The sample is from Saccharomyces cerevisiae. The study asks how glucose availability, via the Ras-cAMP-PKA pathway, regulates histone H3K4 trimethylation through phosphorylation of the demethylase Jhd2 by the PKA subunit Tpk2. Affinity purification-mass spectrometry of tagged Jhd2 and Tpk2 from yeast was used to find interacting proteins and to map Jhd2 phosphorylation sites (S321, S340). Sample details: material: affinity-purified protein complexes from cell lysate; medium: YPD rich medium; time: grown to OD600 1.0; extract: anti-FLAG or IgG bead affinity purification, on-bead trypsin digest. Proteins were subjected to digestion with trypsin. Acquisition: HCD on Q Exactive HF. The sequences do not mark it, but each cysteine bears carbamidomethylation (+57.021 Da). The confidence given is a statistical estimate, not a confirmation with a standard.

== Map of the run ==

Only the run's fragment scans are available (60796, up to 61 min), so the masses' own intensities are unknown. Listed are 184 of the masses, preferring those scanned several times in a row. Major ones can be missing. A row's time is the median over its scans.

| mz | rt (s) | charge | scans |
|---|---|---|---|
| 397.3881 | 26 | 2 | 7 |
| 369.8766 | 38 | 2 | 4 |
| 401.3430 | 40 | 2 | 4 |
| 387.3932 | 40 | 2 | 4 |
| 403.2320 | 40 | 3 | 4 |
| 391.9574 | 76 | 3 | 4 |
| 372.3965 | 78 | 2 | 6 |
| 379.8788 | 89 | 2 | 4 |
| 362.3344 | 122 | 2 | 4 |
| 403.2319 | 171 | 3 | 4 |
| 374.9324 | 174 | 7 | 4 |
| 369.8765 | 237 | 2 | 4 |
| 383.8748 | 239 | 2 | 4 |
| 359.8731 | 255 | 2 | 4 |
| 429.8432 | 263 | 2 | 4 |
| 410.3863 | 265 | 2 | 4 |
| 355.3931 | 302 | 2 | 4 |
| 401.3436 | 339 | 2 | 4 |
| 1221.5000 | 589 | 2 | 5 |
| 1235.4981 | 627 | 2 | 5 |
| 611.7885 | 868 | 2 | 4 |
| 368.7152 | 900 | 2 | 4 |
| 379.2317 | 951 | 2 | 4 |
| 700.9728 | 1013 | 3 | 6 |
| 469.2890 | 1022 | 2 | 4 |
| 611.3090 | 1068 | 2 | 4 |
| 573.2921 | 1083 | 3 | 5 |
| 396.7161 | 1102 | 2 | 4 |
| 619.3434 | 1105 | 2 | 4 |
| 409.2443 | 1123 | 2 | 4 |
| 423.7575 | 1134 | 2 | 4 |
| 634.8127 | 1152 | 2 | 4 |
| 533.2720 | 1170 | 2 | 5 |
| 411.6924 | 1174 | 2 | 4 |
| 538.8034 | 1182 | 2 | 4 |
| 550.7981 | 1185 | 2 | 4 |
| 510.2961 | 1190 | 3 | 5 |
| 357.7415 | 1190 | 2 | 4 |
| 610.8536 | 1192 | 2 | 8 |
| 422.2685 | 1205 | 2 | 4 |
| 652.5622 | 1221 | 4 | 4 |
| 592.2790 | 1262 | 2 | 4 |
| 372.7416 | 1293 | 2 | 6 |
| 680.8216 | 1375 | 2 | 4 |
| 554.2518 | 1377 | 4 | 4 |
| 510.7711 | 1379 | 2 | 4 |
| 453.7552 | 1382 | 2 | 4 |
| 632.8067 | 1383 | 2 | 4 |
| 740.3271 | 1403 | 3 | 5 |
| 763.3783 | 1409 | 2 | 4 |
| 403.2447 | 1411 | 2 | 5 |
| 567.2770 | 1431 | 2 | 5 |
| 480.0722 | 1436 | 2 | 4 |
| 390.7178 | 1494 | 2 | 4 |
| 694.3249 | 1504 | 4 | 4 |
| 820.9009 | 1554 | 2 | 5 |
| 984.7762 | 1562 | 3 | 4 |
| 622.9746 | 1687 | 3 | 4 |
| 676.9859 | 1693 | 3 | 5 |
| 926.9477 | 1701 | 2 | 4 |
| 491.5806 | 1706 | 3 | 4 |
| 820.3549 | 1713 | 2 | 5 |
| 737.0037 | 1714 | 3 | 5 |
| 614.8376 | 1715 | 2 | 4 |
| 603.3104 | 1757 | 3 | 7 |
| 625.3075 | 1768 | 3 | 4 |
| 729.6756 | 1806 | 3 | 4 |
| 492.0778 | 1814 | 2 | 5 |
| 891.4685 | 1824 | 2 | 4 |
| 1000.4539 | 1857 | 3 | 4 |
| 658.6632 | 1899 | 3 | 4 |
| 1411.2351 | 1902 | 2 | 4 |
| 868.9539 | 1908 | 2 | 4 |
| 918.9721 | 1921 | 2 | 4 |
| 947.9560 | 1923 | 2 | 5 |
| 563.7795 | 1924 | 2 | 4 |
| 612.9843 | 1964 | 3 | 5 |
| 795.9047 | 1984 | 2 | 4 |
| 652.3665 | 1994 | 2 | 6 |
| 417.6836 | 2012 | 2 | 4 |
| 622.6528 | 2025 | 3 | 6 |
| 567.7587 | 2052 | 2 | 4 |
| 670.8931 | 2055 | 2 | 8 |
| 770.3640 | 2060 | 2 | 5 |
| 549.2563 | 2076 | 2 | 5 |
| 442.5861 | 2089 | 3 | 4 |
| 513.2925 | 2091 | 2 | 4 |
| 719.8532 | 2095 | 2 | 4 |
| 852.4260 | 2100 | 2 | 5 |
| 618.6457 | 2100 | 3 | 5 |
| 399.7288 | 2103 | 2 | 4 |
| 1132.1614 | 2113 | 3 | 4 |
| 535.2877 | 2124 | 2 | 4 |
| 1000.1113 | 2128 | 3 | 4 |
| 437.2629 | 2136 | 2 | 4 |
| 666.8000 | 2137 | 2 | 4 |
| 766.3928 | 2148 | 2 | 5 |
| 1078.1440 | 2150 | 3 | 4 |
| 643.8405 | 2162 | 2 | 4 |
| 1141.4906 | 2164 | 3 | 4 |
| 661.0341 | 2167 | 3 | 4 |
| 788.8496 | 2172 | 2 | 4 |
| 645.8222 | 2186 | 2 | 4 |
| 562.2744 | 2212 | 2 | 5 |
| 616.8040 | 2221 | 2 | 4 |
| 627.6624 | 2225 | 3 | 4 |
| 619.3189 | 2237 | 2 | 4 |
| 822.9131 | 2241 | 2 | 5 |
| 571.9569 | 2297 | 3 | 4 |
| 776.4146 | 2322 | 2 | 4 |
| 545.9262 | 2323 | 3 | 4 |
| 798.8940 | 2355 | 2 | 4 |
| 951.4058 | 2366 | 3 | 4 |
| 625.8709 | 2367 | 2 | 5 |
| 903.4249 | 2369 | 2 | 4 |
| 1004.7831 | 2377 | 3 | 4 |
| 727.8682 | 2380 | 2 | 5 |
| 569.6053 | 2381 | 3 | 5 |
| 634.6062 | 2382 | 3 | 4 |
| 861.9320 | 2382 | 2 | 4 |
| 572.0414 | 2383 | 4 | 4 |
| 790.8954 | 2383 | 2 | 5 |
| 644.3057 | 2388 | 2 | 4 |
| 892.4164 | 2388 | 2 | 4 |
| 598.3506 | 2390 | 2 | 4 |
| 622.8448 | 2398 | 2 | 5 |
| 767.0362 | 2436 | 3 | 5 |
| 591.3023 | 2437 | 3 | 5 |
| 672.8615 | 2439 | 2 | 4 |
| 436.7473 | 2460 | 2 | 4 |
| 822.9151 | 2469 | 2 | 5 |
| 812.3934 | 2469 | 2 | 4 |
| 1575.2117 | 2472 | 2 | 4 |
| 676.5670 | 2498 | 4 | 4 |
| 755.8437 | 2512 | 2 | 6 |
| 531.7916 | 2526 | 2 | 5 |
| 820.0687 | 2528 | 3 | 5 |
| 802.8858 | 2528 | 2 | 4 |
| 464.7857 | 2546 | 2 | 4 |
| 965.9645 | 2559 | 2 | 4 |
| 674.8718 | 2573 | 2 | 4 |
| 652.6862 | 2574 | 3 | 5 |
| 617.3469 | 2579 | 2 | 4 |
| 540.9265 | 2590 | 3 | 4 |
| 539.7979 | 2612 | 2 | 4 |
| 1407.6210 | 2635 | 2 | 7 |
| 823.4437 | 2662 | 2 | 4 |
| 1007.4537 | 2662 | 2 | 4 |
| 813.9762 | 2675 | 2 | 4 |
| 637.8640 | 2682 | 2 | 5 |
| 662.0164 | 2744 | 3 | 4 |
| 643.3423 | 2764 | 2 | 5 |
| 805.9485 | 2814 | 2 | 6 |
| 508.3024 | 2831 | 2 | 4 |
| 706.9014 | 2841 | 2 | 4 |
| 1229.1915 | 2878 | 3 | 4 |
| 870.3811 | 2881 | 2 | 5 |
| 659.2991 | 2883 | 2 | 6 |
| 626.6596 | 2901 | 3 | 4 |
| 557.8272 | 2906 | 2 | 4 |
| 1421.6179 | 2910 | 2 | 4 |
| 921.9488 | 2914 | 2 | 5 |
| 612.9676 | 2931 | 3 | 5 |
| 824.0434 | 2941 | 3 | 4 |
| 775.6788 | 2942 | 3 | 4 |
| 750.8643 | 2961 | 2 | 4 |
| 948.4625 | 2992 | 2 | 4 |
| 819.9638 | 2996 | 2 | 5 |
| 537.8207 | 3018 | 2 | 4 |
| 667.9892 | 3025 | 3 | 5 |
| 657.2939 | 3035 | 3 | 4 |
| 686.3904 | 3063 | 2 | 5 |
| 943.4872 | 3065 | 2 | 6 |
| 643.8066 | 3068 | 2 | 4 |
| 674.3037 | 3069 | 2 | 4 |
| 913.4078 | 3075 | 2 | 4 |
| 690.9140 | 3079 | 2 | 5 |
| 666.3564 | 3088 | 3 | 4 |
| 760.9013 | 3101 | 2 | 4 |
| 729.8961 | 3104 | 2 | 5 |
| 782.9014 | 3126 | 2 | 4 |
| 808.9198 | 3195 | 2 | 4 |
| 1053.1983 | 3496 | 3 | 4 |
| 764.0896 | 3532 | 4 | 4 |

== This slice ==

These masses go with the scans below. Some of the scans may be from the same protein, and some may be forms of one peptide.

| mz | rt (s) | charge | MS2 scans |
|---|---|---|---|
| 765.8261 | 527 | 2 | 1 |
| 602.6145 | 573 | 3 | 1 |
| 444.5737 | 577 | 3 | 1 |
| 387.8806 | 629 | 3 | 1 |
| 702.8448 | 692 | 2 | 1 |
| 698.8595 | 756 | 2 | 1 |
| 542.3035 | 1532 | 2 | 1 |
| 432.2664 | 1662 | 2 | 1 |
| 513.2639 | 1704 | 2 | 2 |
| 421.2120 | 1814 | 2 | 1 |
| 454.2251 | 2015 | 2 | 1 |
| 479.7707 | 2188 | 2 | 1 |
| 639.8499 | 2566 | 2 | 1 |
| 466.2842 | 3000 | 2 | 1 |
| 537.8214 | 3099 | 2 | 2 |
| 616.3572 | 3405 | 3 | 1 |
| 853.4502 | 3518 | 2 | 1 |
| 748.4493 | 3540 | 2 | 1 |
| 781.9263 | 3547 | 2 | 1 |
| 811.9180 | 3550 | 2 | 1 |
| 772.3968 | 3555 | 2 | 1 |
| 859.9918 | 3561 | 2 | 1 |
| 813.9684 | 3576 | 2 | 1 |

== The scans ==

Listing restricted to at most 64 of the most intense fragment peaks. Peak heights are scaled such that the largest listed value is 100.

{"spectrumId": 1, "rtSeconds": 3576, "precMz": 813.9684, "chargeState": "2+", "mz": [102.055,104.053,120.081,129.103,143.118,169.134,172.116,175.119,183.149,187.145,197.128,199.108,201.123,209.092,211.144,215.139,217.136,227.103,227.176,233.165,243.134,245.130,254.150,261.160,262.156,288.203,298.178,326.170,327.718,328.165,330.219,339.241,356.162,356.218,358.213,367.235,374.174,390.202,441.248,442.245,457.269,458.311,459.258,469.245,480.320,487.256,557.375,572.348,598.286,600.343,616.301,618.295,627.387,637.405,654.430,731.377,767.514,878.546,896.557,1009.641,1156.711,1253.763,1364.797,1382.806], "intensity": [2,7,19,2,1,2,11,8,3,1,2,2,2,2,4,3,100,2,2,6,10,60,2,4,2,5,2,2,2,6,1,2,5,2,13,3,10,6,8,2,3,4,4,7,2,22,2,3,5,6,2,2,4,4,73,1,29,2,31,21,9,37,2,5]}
Explained peaks: 175.119 is y1+, 288.203 is y2+, 458.311 is y4+, 557.375 is y5+, 654.430 is y6+, 767.514 is y7+, 896.557 is y8+, 1009.641 is y9+, 1156.711 is y10+, 1253.763 is y11+, 627.387 is y11++, 1382.806 is y12+, 245.130 is b2+, 374.174 is b3+, 618.295 is b5+, 731.377 is b6+, 637.405 is y6-NH3+, 878.546 is y8-H2O+, 1364.797 is y12-H2O+, 356.162 is b3-H2O+, 217.136 is a2+, 169.134 is internal-PV-CO, 183.149 is internal-IP-CO, 197.128 is internal-PV, 199.108 is internal-EP-CO, 209.092 is internal-EP-H2O, 211.144 is internal-IP, 215.139 is internal-IE-CO, 227.103 is internal-EP, 227.176 is internal-II, 233.165 is internal-FL-CO, 243.134 is internal-IE, 254.150 is internal-PVG, 261.160 is internal-FL, 356.218 is internal-LEI, 358.213 is internal-PFL, 367.235 is internal-IPVG, 390.202 is internal-FLE, 480.320 is internal-PVGII, 487.256 is internal-IEPF, 600.343 is internal-PFLEI, 102.055 is immonium E, 104.053 is immonium M, 120.081 is immonium F
Ranking:
  MIEPFLEIPVGIIR, 99%
From: Trafficking protein particle complex subunit 33 (TRS33, Q99394)

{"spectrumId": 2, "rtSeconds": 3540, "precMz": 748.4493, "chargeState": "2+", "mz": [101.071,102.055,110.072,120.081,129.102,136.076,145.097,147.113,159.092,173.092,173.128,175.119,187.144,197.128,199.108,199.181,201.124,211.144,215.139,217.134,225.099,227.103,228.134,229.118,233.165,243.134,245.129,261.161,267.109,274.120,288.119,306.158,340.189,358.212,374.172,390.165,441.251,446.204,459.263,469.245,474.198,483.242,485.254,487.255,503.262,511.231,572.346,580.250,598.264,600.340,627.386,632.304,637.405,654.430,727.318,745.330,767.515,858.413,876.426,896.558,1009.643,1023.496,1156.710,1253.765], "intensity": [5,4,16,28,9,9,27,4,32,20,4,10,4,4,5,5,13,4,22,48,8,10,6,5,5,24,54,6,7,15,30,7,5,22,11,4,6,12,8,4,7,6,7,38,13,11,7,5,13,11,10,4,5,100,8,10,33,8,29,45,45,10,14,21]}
Compared with scan 1, the neutral mass is about 131.04 Da lighter. The peaks in common include that scan's y1+, y6+, y7+, y8+, y9+, y10+, y11+ and y11++. Shifted by that mass: that scan's b3+ to 243.134 (b2+ here), b5+ to 487.255 (b4+ here), b6+ to 600.340 (b5+ here).
Explained peaks: 175.119 is y1+, 654.430 is y6+, 767.515 is y7+, 896.558 is y8+, 1009.643 is y9+, 1156.710 is y10+, 1253.765 is y11+, 627.386 is y11++, 243.134 is b2+, 340.189 is b3+, 487.255 is b4+, 600.340 is b5+, 637.405 is y6-NH3+, 469.245 is b4-H2O+, 215.139 is a2+, 459.263 is a4+, 572.346 is a5+, 197.128 is internal-PV, 199.108 is internal-EP-CO, 211.144 is internal-IP, 217.134 is internal-PF-CO, 227.103 is internal-EP, 233.165 is internal-FL-CO, 245.129 is internal-PF, 261.161 is internal-FL, 358.212 is internal-PFL, 374.172 is internal-EPF, 102.055 is immonium E, 120.081 is immonium F
Ranking:
  IEPFLEIPVGIIR, 99%
From: Trafficking protein particle complex subunit 33 (TRS33, Q99394)

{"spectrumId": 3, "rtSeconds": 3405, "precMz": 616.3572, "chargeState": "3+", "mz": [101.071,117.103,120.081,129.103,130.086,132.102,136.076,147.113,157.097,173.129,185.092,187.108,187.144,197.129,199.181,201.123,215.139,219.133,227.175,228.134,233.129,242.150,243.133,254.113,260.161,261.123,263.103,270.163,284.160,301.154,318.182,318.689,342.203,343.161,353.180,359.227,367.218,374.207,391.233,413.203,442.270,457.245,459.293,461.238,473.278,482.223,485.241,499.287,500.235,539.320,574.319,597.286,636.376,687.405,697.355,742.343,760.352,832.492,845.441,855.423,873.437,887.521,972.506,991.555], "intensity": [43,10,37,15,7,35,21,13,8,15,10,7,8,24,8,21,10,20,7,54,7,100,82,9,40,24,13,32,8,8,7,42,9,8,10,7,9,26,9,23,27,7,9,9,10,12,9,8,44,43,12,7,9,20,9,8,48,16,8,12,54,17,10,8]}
Explained peaks: 147.113 is y1+, 173.129 is y3++, 459.293 is y4+, 574.319 is y5+, 687.405 is y6+, 887.521 is y8+, 442.270 is b4+, 539.320 is b5+, 270.163 is b5++, 636.376 is b6+, 318.689 is b6++, 367.218 is b7++, 832.492 is b8+, 129.103 is y1-H2O+, 130.086 is y1-NH3+, 499.287 is y9-H2O++, 342.203 is internal-IID, 343.161 is internal-IDN, 391.233 is internal-PPPV, 101.071 is immonium Q
Ranking:
  KAELPPPVQSIIDNVVK, 99%
From: Folic acid synthesis protein FOL1 (FOL1, P53848)

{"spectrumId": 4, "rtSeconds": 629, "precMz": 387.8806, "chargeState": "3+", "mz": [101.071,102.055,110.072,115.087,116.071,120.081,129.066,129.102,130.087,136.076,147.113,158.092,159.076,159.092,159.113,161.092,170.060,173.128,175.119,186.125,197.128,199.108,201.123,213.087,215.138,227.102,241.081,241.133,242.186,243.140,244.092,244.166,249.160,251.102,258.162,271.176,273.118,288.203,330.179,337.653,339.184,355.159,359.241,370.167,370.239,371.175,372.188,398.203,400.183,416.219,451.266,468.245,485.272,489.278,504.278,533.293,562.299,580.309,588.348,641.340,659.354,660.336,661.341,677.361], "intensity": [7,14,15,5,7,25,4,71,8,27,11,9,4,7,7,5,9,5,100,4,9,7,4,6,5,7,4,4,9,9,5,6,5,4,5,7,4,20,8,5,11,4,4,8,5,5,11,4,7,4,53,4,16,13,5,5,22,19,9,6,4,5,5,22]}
Explained peaks: 175.119 is y1+, 288.203 is y2+, 451.266 is y3+, 580.309 is y4+, 677.361 is y5+, 339.184 is y5++, 242.186 is b2+, 485.272 is b4+, 243.140 is b4++, 158.092 is y1-NH3+, 271.176 is y2-NH3+, 562.299 is y4-H2O+, 659.354 is y5-H2O+, 660.336 is y5-NH3+, 330.179 is y5-H2O++, 468.245 is b4-NH3+, 199.108 is internal-PE-CO, 213.087 is internal-DP, 227.102 is internal-PE, 244.092 is internal-QD, 372.188 is internal-KQD, 101.071 is immonium Q, 102.055 is immonium E, 136.076 is immonium Y
Ranking:
  LKQDPEYLR, 95%
From: CDC25-like phosphatase YCH1 (YCH1, P42937)

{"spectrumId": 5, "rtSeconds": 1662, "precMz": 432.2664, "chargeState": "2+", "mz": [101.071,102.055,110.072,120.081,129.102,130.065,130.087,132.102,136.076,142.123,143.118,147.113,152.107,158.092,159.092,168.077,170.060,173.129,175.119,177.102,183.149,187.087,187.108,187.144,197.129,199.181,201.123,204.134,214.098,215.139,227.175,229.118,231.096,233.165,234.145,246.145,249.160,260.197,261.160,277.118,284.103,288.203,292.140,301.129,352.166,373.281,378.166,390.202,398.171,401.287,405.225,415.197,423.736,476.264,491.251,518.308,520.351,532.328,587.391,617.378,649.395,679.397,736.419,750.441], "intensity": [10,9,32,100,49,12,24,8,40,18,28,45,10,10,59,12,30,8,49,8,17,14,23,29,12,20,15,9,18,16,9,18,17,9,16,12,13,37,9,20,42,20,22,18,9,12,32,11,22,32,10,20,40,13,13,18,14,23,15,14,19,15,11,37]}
Explained peaks: 147.113 is y1+, 260.197 is y2+, 373.281 is y3+, 520.351 is y4+, 649.395 is y5+, 750.441 is y6+, 215.139 is b2+, 491.251 is b4+, 129.102 is y1-H2O+, 130.087 is y1-NH3+, 197.129 is b2-H2O+, 187.144 is a2+, 378.166 is internal-TEF, 390.202 is internal-EFI, 102.055 is immonium E, 120.081 is immonium F
Ranking:
  LTEFILK, 99%
From: Geranylgeranyl transferase type-2 subunit beta (BET2, P20133)

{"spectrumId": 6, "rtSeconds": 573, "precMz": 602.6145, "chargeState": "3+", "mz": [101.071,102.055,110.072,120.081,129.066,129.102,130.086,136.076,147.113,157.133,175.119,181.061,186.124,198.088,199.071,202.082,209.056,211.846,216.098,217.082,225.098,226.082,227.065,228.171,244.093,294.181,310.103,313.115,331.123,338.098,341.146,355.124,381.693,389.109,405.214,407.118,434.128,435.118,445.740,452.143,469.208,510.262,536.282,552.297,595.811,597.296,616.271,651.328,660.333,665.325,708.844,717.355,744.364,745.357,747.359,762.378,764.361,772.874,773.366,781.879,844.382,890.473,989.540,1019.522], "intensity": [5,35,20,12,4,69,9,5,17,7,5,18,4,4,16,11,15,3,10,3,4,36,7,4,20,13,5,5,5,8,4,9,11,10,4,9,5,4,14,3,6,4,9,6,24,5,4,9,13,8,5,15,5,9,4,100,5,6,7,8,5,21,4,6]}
Explained peaks: 147.113 is y1+, 294.181 is y2+, 536.282 is y4+, 665.325 is y5+, 762.378 is y6+, 381.693 is y6++, 890.473 is y7+, 445.740 is y7++, 989.540 is y8+, 552.297 is y9++, 595.811 is y10++, 660.333 is y11++, 717.355 is y12++, 781.879 is y13++, 244.093 is b2+, 129.102 is y1-H2O+, 130.086 is y1-NH3+, 405.214 is y3-NH3+, 744.364 is y6-H2O+, 745.357 is y6-NH3+, 651.328 is y11-H2O++, 708.844 is y12-NH3++, 772.874 is y13-H2O++, 773.366 is y13-NH3++, 226.082 is b2-H2O+, 227.065 is b2-NH3+, 355.124 is b3-H2O+, 102.055 is a1+, 216.098 is a2+, 199.071 is internal-ES-H2O, 202.082 is internal-SN, 217.082 is internal-ES, 228.171 is internal-VK, 313.115 is internal-NES-H2O, 331.123 is internal-NES, 341.146 is internal-PEN, 469.208 is internal-PENQ, 616.271 is internal-PENQF, 101.071 is immonium Q, 120.081 is immonium F
Ranking:
  ENENESNVKPENQFK, 99%
From: Vacuolar protein sorting-associated protein 29 (VPS29, P38759)

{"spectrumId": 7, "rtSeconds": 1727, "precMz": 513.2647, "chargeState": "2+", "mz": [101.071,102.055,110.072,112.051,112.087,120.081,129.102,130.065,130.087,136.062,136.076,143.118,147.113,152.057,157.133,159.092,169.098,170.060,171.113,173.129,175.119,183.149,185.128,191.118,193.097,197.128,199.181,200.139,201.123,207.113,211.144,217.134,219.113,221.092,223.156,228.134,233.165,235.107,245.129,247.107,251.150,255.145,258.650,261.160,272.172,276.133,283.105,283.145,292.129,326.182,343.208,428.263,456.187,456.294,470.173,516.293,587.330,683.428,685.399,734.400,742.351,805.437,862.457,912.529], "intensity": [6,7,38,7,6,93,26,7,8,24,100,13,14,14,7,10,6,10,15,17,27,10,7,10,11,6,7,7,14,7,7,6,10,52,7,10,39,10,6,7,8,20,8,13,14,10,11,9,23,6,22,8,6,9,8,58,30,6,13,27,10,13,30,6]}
Explained peaks: 175.119 is y1+, 272.172 is y2+, 516.293 is y4+, 258.650 is y4++, 587.330 is y5+, 734.400 is y6+, 805.437 is y7+, 862.457 is y8+, 221.092 is b2+, 292.129 is b3+, 255.145 is y2-NH3+, 193.097 is a2+, 169.098 is internal-AP, 191.118 is internal-AF-CO, 217.134 is internal-PF-CO, 219.113 is internal-AF, 245.129 is internal-PF, 276.133 is internal-GAF, 112.087 is immonium R-NH3, 120.081 is immonium F, 136.076 is immonium Y
Ranking:
  YGAFAPFPR, 99%
From: Geranylgeranyl transferase type-2 subunit beta (BET2, P20133)

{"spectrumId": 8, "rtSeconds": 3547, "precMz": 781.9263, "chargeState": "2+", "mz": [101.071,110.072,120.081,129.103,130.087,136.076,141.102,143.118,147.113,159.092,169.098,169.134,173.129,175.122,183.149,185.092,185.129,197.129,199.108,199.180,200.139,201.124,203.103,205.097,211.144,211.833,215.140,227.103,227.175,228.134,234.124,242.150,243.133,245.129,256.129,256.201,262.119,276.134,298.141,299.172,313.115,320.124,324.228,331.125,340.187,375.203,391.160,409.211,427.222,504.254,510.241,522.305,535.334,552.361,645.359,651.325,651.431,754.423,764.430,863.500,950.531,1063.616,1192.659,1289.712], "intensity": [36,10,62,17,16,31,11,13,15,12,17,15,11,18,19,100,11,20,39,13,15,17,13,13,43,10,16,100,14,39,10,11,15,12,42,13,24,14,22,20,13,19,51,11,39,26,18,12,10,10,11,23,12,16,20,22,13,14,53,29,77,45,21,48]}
Explained peaks: 175.122 is y1+, 522.305 is y4+, 764.430 is y6+, 863.500 is y7+, 950.531 is y8+, 1063.616 is y9+, 1192.659 is y10+, 1289.712 is y11+, 645.359 is y11++, 203.103 is b2+, 185.092 is b2-H2O+, 256.129 is b3-H2O+, 298.141 is internal-APE, 340.187 is internal-PEL, 427.222 is internal-PELS, 120.081 is immonium F
Ranking:
  TTAPELSVIESIFR, 99%
From: Eukaryotic translation initiation factor 6 (TIF6, Q12522)

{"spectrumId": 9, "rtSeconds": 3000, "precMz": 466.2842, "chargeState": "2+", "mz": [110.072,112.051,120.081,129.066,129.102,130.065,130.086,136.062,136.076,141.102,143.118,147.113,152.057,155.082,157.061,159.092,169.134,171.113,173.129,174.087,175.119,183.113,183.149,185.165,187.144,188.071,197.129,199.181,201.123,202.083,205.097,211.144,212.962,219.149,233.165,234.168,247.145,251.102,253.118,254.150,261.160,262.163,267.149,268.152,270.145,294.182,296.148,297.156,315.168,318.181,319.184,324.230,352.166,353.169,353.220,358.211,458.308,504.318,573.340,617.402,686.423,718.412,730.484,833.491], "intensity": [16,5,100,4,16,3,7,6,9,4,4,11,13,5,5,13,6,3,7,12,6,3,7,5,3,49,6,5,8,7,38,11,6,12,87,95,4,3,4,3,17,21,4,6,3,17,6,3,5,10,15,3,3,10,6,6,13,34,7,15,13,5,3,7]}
Explained peaks: 147.113 is y1+, 617.402 is y5+, 730.484 is y6+, 202.083 is b2+, 315.168 is b3+, 129.102 is y1-H2O+, 130.086 is y1-NH3+, 297.156 is b3-H2O+, 174.087 is a2+
Ranking:
  NSLKQTIK, 30%
From: Isoform 2 of Alpha-ketoglutarate dehydrogenase subunit 4, mitochondrial (YMR31, P19955-2), if the peptide is right

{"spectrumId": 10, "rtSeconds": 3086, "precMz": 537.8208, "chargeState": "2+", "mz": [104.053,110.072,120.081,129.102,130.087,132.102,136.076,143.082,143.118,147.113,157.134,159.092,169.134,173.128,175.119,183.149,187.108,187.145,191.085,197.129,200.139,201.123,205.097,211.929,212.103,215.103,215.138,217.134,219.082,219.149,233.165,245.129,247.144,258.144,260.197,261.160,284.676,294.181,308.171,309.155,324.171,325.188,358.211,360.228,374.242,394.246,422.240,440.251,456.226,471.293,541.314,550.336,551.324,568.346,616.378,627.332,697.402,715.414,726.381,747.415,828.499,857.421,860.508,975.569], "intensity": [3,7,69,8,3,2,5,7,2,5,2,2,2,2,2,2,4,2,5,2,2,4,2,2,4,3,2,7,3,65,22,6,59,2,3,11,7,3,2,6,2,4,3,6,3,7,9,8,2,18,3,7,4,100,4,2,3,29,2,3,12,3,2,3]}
Explained peaks: 147.113 is y1+, 260.197 is y2+, 374.242 is y3+, 471.293 is y4+, 568.346 is y5+, 284.676 is y5++, 715.414 is y6+, 358.211 is y6++, 828.499 is y7+, 975.569 is y8+, 247.144 is b2+, 360.228 is b3+, 129.102 is y1-H2O+, 130.087 is y1-NH3+, 551.324 is y5-NH3+, 219.149 is a2+, 212.103 is internal-PN, 217.134 is internal-FP-CO, 233.165 is internal-FI-CO, 245.129 is internal-FP, 261.160 is internal-FI, 309.155 is internal-PPN, 325.188 is internal-PNI, 422.240 is internal-PPNI, 456.226 is internal-FPPN, 120.081 is immonium F
Ranking:
  VFIFPPNIK, 99%

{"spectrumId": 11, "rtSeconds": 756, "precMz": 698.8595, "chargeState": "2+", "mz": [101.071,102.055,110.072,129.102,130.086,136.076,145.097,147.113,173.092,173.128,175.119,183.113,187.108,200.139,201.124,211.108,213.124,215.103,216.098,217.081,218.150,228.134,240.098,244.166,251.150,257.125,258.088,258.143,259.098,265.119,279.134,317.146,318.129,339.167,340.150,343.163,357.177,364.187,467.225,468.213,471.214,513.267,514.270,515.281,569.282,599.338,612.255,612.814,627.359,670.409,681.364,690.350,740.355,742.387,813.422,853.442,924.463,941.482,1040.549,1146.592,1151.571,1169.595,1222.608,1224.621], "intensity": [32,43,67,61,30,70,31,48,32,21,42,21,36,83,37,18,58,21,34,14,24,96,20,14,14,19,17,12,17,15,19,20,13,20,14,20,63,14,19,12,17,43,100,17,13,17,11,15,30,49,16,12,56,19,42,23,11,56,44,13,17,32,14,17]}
Explained peaks: 175.119 is y1+, 627.359 is y5+, 742.387 is y6+, 813.422 is y7+, 941.482 is y8+, 1040.549 is y9+, 1169.595 is y10+, 228.134 is b2+, 357.177 is b3+, 1222.608 is b11+, 924.463 is y8-NH3+, 211.108 is b2-NH3+, 339.167 is b3-H2O+, 340.150 is b3-NH3+, 200.139 is a2+, 690.350 is p-NH3++, 318.129 is internal-DTT, 101.071 is immonium Q, 102.055 is immonium E, 110.072 is immonium H
Ranking:
  NLEVQADTTHIR, 99%
From: Folic acid synthesis protein FOL1 (FOL1, P53848)

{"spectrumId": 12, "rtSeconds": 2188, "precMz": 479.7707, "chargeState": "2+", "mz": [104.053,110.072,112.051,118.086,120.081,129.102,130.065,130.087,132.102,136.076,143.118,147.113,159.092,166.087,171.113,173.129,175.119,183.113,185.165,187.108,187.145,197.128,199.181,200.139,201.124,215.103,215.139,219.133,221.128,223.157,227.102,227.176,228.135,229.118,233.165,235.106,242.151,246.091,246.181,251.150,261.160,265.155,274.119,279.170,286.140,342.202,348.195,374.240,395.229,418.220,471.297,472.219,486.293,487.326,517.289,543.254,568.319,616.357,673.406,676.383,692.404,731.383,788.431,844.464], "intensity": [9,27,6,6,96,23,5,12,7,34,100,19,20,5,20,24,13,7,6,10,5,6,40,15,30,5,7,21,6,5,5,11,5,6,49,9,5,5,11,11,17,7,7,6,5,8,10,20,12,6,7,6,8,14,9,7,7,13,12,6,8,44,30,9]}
Explained peaks: 147.113 is y1+, 246.181 is y2+, 374.240 is y4+, 487.326 is y5+, 673.406 is y6+, 788.431 is y7+, 171.113 is b2+, 286.140 is b3+, 472.219 is b4+, 129.102 is y1-H2O+, 130.087 is y1-NH3+, 143.118 is a2+, 228.135 is internal-GAV, 242.151 is internal-IGA, 159.092 is immonium W
Ranking:
  GIDWIGAVK, 99%
From: 3-keto-steroid reductase ERG27 (ERG27, Q12452)

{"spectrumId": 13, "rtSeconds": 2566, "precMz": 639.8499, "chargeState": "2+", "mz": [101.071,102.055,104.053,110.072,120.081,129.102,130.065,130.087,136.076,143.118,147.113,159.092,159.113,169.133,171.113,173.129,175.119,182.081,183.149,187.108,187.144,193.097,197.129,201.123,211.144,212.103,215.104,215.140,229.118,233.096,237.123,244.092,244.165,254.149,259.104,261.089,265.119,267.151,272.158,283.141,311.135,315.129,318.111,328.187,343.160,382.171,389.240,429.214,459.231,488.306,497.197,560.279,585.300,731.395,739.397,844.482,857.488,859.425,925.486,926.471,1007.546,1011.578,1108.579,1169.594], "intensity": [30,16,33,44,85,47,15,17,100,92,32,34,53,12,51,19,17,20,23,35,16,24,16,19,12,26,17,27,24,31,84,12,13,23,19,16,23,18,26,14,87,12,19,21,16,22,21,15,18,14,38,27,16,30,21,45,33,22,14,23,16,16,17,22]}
Explained peaks: 147.113 is y1+, 389.240 is y3+, 488.306 is y4+, 731.395 is y6+, 844.482 is y7+, 1007.546 is y8+, 1108.579 is y9+, 171.113 is b2+, 272.158 is b3+, 129.102 is y1-H2O+, 130.087 is y1-NH3+, 254.149 is b3-H2O+, 143.118 is a2+, 244.165 is a3+, 343.160 is internal-NEV, 102.055 is immonium E, 136.076 is immonium Y
Ranking:
  GITYLNEVLEK, 99%
From: Nucleoporin NUP57 (NUP57, P48837)

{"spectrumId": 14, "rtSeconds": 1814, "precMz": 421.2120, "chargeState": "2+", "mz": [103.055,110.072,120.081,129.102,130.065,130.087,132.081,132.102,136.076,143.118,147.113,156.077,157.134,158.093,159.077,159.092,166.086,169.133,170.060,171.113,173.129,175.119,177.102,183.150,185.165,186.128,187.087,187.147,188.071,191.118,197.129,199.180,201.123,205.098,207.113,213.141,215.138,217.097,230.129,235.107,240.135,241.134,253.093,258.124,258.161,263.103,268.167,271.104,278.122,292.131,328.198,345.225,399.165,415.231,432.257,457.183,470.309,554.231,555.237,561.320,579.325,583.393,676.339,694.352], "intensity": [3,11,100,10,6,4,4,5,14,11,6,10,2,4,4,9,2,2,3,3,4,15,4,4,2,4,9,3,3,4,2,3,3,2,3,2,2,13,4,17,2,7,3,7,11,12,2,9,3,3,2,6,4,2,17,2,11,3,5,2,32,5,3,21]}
Explained peaks: 175.119 is y1+, 345.225 is y3+, 432.257 is y4+, 579.325 is y5+, 694.352 is y6+, 263.103 is b2+, 158.093 is y1-NH3+, 328.198 is y3-NH3+, 415.231 is y4-NH3+, 561.320 is y5-H2O+, 676.339 is y6-H2O+, 235.107 is a2+, 143.118 is internal-GL-CO, 171.113 is internal-GL, 292.131 is internal-FSG, 120.081 is immonium F
Ranking:
  FDFSGLR, 99%
From: ARF guanine-nucleotide exchange factor 2 (GEA2, P39993)

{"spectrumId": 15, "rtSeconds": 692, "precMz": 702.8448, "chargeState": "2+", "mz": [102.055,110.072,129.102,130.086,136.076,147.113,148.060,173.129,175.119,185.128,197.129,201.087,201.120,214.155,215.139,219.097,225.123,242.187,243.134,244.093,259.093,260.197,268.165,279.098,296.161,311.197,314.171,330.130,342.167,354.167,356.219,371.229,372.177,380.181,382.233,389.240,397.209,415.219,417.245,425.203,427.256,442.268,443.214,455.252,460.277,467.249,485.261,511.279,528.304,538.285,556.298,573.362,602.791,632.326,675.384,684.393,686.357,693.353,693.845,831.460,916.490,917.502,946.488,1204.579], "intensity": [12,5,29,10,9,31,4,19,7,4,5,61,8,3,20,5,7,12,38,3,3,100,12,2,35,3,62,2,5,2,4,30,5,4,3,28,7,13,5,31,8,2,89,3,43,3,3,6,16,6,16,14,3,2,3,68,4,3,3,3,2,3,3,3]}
Explained peaks: 147.113 is y1+, 260.197 is y2+, 389.240 is y3+, 632.326 is y5+, 831.460 is y7+, 946.488 is y8+, 1204.579 is y10+, 602.791 is y10++, 201.120 is b2+, 129.102 is y1-H2O+, 130.086 is y1-NH3+, 242.187 is y2-H2O+, 371.229 is y3-H2O+, 173.129 is a2+, 693.845 is p-H2O++, 354.167 is internal-LEE-H2O, 372.177 is internal-LEE, 102.055 is immonium E
Ranking:
  SLEEDAKNEELK, 99%
From: Trafficking protein particle complex subunit 33 (TRS33, Q99394)

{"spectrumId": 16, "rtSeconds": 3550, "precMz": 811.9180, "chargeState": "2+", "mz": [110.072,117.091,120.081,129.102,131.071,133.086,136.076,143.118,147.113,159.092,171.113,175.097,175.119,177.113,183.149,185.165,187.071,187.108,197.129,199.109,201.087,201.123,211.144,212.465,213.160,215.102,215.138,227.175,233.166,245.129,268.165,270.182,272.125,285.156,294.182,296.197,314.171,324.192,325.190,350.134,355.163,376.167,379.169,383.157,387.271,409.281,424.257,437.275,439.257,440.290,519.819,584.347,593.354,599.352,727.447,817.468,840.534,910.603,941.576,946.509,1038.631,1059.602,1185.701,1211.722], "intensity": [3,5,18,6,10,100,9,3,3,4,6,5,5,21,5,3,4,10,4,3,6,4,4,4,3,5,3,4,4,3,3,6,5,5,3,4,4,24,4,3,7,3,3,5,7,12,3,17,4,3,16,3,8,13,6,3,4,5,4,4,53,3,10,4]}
Explained peaks: none made
Ranking: not identified

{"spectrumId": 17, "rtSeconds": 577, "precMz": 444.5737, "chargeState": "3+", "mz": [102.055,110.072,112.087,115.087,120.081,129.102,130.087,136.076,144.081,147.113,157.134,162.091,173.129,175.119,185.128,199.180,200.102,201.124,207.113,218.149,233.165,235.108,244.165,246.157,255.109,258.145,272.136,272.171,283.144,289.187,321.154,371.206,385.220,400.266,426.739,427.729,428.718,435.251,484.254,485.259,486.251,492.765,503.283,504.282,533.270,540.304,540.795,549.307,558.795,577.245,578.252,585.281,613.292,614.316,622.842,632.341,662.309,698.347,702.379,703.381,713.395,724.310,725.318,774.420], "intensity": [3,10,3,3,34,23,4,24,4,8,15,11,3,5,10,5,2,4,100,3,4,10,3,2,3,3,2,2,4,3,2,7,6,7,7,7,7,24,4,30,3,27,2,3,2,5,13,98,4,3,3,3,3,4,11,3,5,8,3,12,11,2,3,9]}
Explained peaks: 147.113 is y1+, 244.165 is y2+, 400.266 is y3+, 713.395 is y6+, 435.251 is y7++, 492.765 is y8++, 549.307 is y9++, 622.842 is y10++, 235.108 is b2+, 129.102 is y1-H2O+, 130.087 is y1-NH3+, 426.739 is y7-NH3++, 484.254 is y8-NH3++, 540.304 is y9-H2O++, 540.795 is y9-NH3++, 207.113 is a2+, 272.136 is internal-DR, 385.220 is internal-IDR, 112.087 is immonium R-NH3, 120.081 is immonium F
Ranking:
  SFIDRPTDRPK, 99%
From: Trafficking protein particle complex subunit 33 (TRS33, Q99394)

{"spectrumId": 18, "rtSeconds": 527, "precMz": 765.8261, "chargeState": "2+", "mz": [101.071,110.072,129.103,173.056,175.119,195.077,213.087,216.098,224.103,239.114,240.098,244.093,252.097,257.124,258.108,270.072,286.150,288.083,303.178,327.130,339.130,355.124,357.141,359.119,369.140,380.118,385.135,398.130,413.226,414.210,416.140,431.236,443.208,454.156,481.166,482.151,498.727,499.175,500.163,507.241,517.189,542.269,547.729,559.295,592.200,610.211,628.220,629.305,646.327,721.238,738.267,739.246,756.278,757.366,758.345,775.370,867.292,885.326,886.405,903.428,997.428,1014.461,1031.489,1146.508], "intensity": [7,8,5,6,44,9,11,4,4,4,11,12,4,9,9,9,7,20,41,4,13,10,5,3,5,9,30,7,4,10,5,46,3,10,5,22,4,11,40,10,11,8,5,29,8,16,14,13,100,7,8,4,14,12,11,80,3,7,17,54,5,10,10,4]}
Explained peaks: 175.119 is y1+, 303.178 is y2+, 431.236 is y3+, 559.295 is y4+, 646.327 is y5+, 775.370 is y6+, 903.428 is y7+, 1031.489 is y8+, 1146.508 is y9+, 213.087 is b2+, 385.135 is b4+, 500.163 is b5+, 628.220 is b6+, 756.278 is b7+, 885.326 is b8+, 286.150 is y2-NH3+, 413.226 is y3-H2O+, 414.210 is y3-NH3+, 542.269 is y4-NH3+, 629.305 is y5-NH3+, 757.366 is y6-H2O+, 758.345 is y6-NH3+, 886.405 is y7-NH3+, 443.208 is y7-H2O++, 1014.461 is y8-NH3+, 507.241 is y8-H2O++, 195.077 is b2-H2O+, 252.097 is b3-H2O+, 482.151 is b5-H2O+, 610.211 is b6-H2O+, 738.267 is b7-H2O+, 739.246 is b7-NH3+, 357.141 is a4+, 173.056 is internal-GD, 216.098 is internal-SQ, 240.098 is internal-QE-H2O, 244.093 is internal-DQ, 257.124 is internal-QQ, 258.108 is internal-QE, 288.083 is internal-GDD, 359.119 is internal-DDQ, 416.140 is internal-GDDQ, 101.071 is immonium Q
Ranking:
  (pyro)-QTGDDQQESQQQR, 99%
From: Eukaryotic initiation factor 4F subunit p150 (TIF4631, P39935)

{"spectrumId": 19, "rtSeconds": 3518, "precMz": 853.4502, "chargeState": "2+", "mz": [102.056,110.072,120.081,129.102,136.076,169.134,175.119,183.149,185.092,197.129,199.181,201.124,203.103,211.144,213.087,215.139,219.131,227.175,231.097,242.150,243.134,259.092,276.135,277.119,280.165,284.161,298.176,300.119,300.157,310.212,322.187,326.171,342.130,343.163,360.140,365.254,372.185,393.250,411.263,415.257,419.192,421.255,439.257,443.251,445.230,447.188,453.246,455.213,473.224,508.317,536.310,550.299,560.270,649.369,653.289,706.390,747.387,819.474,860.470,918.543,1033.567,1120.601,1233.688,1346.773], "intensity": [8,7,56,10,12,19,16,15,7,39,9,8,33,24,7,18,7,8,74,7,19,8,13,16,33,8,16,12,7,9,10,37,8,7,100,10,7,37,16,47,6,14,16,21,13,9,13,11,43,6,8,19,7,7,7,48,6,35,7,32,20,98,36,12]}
Explained peaks: 175.119 is y1+, 322.187 is y2+, 421.255 is y3+, 550.299 is y4+, 649.369 is y5+, 706.390 is y6+, 819.474 is y7+, 918.543 is y8+, 1033.567 is y9+, 1120.601 is y10+, 1233.688 is y11+, 1346.773 is y12+, 231.097 is b2+, 360.140 is b3+, 473.224 is b4+, 213.087 is b2-H2O+, 342.130 is b3-H2O+, 455.213 is b4-H2O+, 203.103 is a2+, 445.230 is a4+, 199.181 is internal-LI-CO, 201.124 is internal-IS, 215.139 is internal-EL-CO, 227.175 is internal-LI, 243.134 is internal-EL, 259.092 is internal-EE, 443.251 is internal-ELIS, 102.056 is immonium E, 120.081 is immonium F
Ranking:
  TEELISDVLGVEVFR, 99%
From: Eukaryotic translation initiation factor 6 (TIF6, Q12522)

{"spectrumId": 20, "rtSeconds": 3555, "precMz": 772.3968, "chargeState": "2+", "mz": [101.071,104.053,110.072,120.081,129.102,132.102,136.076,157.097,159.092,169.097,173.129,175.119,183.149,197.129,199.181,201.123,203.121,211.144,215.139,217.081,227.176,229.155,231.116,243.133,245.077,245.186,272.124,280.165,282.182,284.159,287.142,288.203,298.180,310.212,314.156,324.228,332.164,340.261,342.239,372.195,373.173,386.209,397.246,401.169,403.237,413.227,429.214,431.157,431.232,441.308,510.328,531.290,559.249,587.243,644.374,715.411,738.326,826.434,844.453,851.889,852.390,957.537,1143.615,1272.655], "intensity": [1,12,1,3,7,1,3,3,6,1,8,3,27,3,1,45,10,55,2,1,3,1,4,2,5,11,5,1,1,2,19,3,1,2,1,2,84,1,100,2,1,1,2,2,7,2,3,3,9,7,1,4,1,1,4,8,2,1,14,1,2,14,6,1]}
Explained peaks: 175.119 is y1+, 288.203 is y2+, 531.290 is y4+, 644.374 is y5+, 715.411 is y6+, 844.453 is y7+, 957.537 is y8+, 1143.615 is y9+, 1272.655 is y10+, 157.097 is b2+, 272.124 is b3+, 401.169 is b4+, 587.243 is b5+, 129.102 is a2+, 373.173 is a4+, 559.249 is a5+, 159.092 is immonium W
Ranking:
  GVDEWLEAINELR, 90%
From: Small ribosomal subunit protein uS7m (RSM7, P47150)

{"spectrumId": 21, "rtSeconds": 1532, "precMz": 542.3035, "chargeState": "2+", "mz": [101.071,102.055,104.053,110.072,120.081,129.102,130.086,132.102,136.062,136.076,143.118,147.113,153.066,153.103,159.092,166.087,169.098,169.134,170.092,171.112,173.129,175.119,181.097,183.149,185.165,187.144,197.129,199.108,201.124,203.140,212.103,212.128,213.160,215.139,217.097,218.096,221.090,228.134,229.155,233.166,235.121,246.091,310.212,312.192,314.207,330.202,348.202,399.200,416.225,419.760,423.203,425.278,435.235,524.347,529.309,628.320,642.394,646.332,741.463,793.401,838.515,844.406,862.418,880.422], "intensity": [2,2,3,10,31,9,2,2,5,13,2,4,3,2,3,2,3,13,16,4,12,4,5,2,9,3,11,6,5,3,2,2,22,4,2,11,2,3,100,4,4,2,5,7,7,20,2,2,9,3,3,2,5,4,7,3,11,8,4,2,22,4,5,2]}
Explained peaks: 175.119 is y1+, 416.225 is y4+, 529.309 is y5+, 642.394 is y6+, 741.463 is y7+, 838.515 is y8+, 419.760 is y8++, 246.091 is b2+, 399.200 is y4-NH3+, 218.096 is a2+, 104.053 is immonium M
Ranking:
  NMPVLLGPSR, 99%
From: Folic acid synthesis protein FOL1 (FOL1, P53848)

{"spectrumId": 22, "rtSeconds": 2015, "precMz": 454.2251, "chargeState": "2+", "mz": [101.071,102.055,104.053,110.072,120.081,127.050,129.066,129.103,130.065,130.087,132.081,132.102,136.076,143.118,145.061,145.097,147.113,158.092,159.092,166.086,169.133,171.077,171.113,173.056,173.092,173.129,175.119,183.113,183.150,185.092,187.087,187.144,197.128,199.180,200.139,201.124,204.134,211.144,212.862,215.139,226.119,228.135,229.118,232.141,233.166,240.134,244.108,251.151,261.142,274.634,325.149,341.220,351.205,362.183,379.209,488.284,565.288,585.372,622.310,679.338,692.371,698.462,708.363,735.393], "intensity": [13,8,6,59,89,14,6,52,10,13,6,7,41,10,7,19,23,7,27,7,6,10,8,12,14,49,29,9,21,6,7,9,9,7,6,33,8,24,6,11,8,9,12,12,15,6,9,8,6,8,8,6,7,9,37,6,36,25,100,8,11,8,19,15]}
Explained peaks: 175.119 is y1+, 232.141 is y2+, 379.209 is y3+, 565.288 is y4+, 622.310 is y5+, 735.393 is y6+, 173.056 is b2+, 158.092 is y1-NH3+, 362.183 is y3-NH3+, 274.634 is y4-NH3++, 325.149 is b4-H2O+, 145.061 is a2+, 120.081 is immonium F, 159.092 is immonium W
Ranking:
  GDLGWFGR, 99%
From: Peptidyl-prolyl cis-trans isomerase ESS1 (ESS1, P22696)

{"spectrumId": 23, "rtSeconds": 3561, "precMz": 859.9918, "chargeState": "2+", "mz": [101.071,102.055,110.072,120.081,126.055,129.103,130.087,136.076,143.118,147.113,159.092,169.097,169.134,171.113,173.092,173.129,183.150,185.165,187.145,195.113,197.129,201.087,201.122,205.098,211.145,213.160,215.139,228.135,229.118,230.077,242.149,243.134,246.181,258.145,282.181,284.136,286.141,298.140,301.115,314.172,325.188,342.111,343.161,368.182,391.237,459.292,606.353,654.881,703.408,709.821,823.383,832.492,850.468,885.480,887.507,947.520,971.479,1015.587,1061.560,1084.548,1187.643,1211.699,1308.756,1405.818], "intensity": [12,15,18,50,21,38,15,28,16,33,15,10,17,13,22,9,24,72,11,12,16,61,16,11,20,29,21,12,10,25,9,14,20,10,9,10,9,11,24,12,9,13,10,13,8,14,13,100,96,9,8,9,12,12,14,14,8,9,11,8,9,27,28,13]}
Explained peaks: 147.113 is y1+, 246.181 is y2+, 459.292 is y4+, 1015.587 is y9+, 1211.699 is y11+, 606.353 is y11++, 1308.756 is y12+, 654.881 is y12++, 1405.818 is y13+, 703.408 is y13++, 201.087 is b2+, 314.172 is b3+, 129.103 is y1-H2O+, 130.087 is y1-NH3+, 173.092 is a2+, 325.188 is internal-PVQ, 343.161 is internal-IDN, 391.237 is internal-PPPV, 101.071 is immonium Q, 102.055 is immonium E
Ranking:
  AELPPPVQSIIDNVVK, 99%
From: Folic acid synthesis protein FOL1 (FOL1, P53848)

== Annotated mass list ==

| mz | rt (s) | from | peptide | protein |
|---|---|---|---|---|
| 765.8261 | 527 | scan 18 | (pyro)-QTGDDQQESQQQR | TIF4631 |
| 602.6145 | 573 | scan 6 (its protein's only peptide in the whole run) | ENENESNVKPENQFK | VPS29 (rests on one peptide) |
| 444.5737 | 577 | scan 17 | SFIDRPTDRPK | TRS33 |
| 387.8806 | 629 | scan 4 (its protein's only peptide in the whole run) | LKQDPEYLR | YCH1 (rests on one peptide) |
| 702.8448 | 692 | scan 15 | SLEEDAKNEELK | TRS33 |
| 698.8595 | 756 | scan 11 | NLEVQADTTHIR | FOL1 |
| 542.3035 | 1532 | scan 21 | NMPVLLGPSR | FOL1 |
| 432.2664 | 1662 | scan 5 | LTEFILK | BET2 |
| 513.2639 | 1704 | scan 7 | YGAFAPFPR | BET2 |
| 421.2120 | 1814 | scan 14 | FDFSGLR | GEA2 |
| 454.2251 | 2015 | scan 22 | GDLGWFGR | ESS1 |
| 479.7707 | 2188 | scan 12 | GIDWIGAVK | ERG27 |
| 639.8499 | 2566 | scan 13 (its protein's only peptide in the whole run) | GITYLNEVLEK | NUP57 (rests on one peptide) |
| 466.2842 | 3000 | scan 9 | NSLKQTIK (only a guess) | YMR31, if the peptide is right |
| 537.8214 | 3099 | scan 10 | VFIFPPNIK | - |
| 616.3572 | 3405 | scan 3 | KAELPPPVQSIIDNVVK | FOL1 |
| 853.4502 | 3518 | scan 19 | TEELISDVLGVEVFR | TIF6 |
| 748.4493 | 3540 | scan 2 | IEPFLEIPVGIIR | TRS33 |
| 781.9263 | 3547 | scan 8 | TTAPELSVIESIFR | TIF6 |
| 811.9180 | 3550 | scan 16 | unknown | - |
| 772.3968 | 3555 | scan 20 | GVDEWLEAINELR | RSM7 |
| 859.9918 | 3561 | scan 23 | AELPPPVQSIIDNVVK | FOL1 |
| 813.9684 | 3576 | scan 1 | MIEPFLEIPVGIIR | TRS33 |

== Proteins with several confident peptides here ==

- Scans 1, 2, 15 and 17: 4 peptides of Trafficking protein particle complex subunit 33 (TRS33, Q99394). These scans cover residues 198-223 and 241-251 of its 268 residues.
- Scans 3, 11, 21 and 23: 4 peptides of Folic acid synthesis protein FOL1 (FOL1, P53848). These scans cover residues 115-126, 184-200 and 757-766 of its 824 residues.
- Scans 5 and 7: 2 peptides of Geranylgeranyl transferase type-2 subunit beta (BET2, P20133). These scans cover residues 72-80 and 259-265 of its 325 residues.
- Scans 8 and 19: 2 peptides of Eukaryotic translation initiation factor 6 (TIF6, Q12522). These scans cover residues 125-139 and 210-223 of its 245 residues.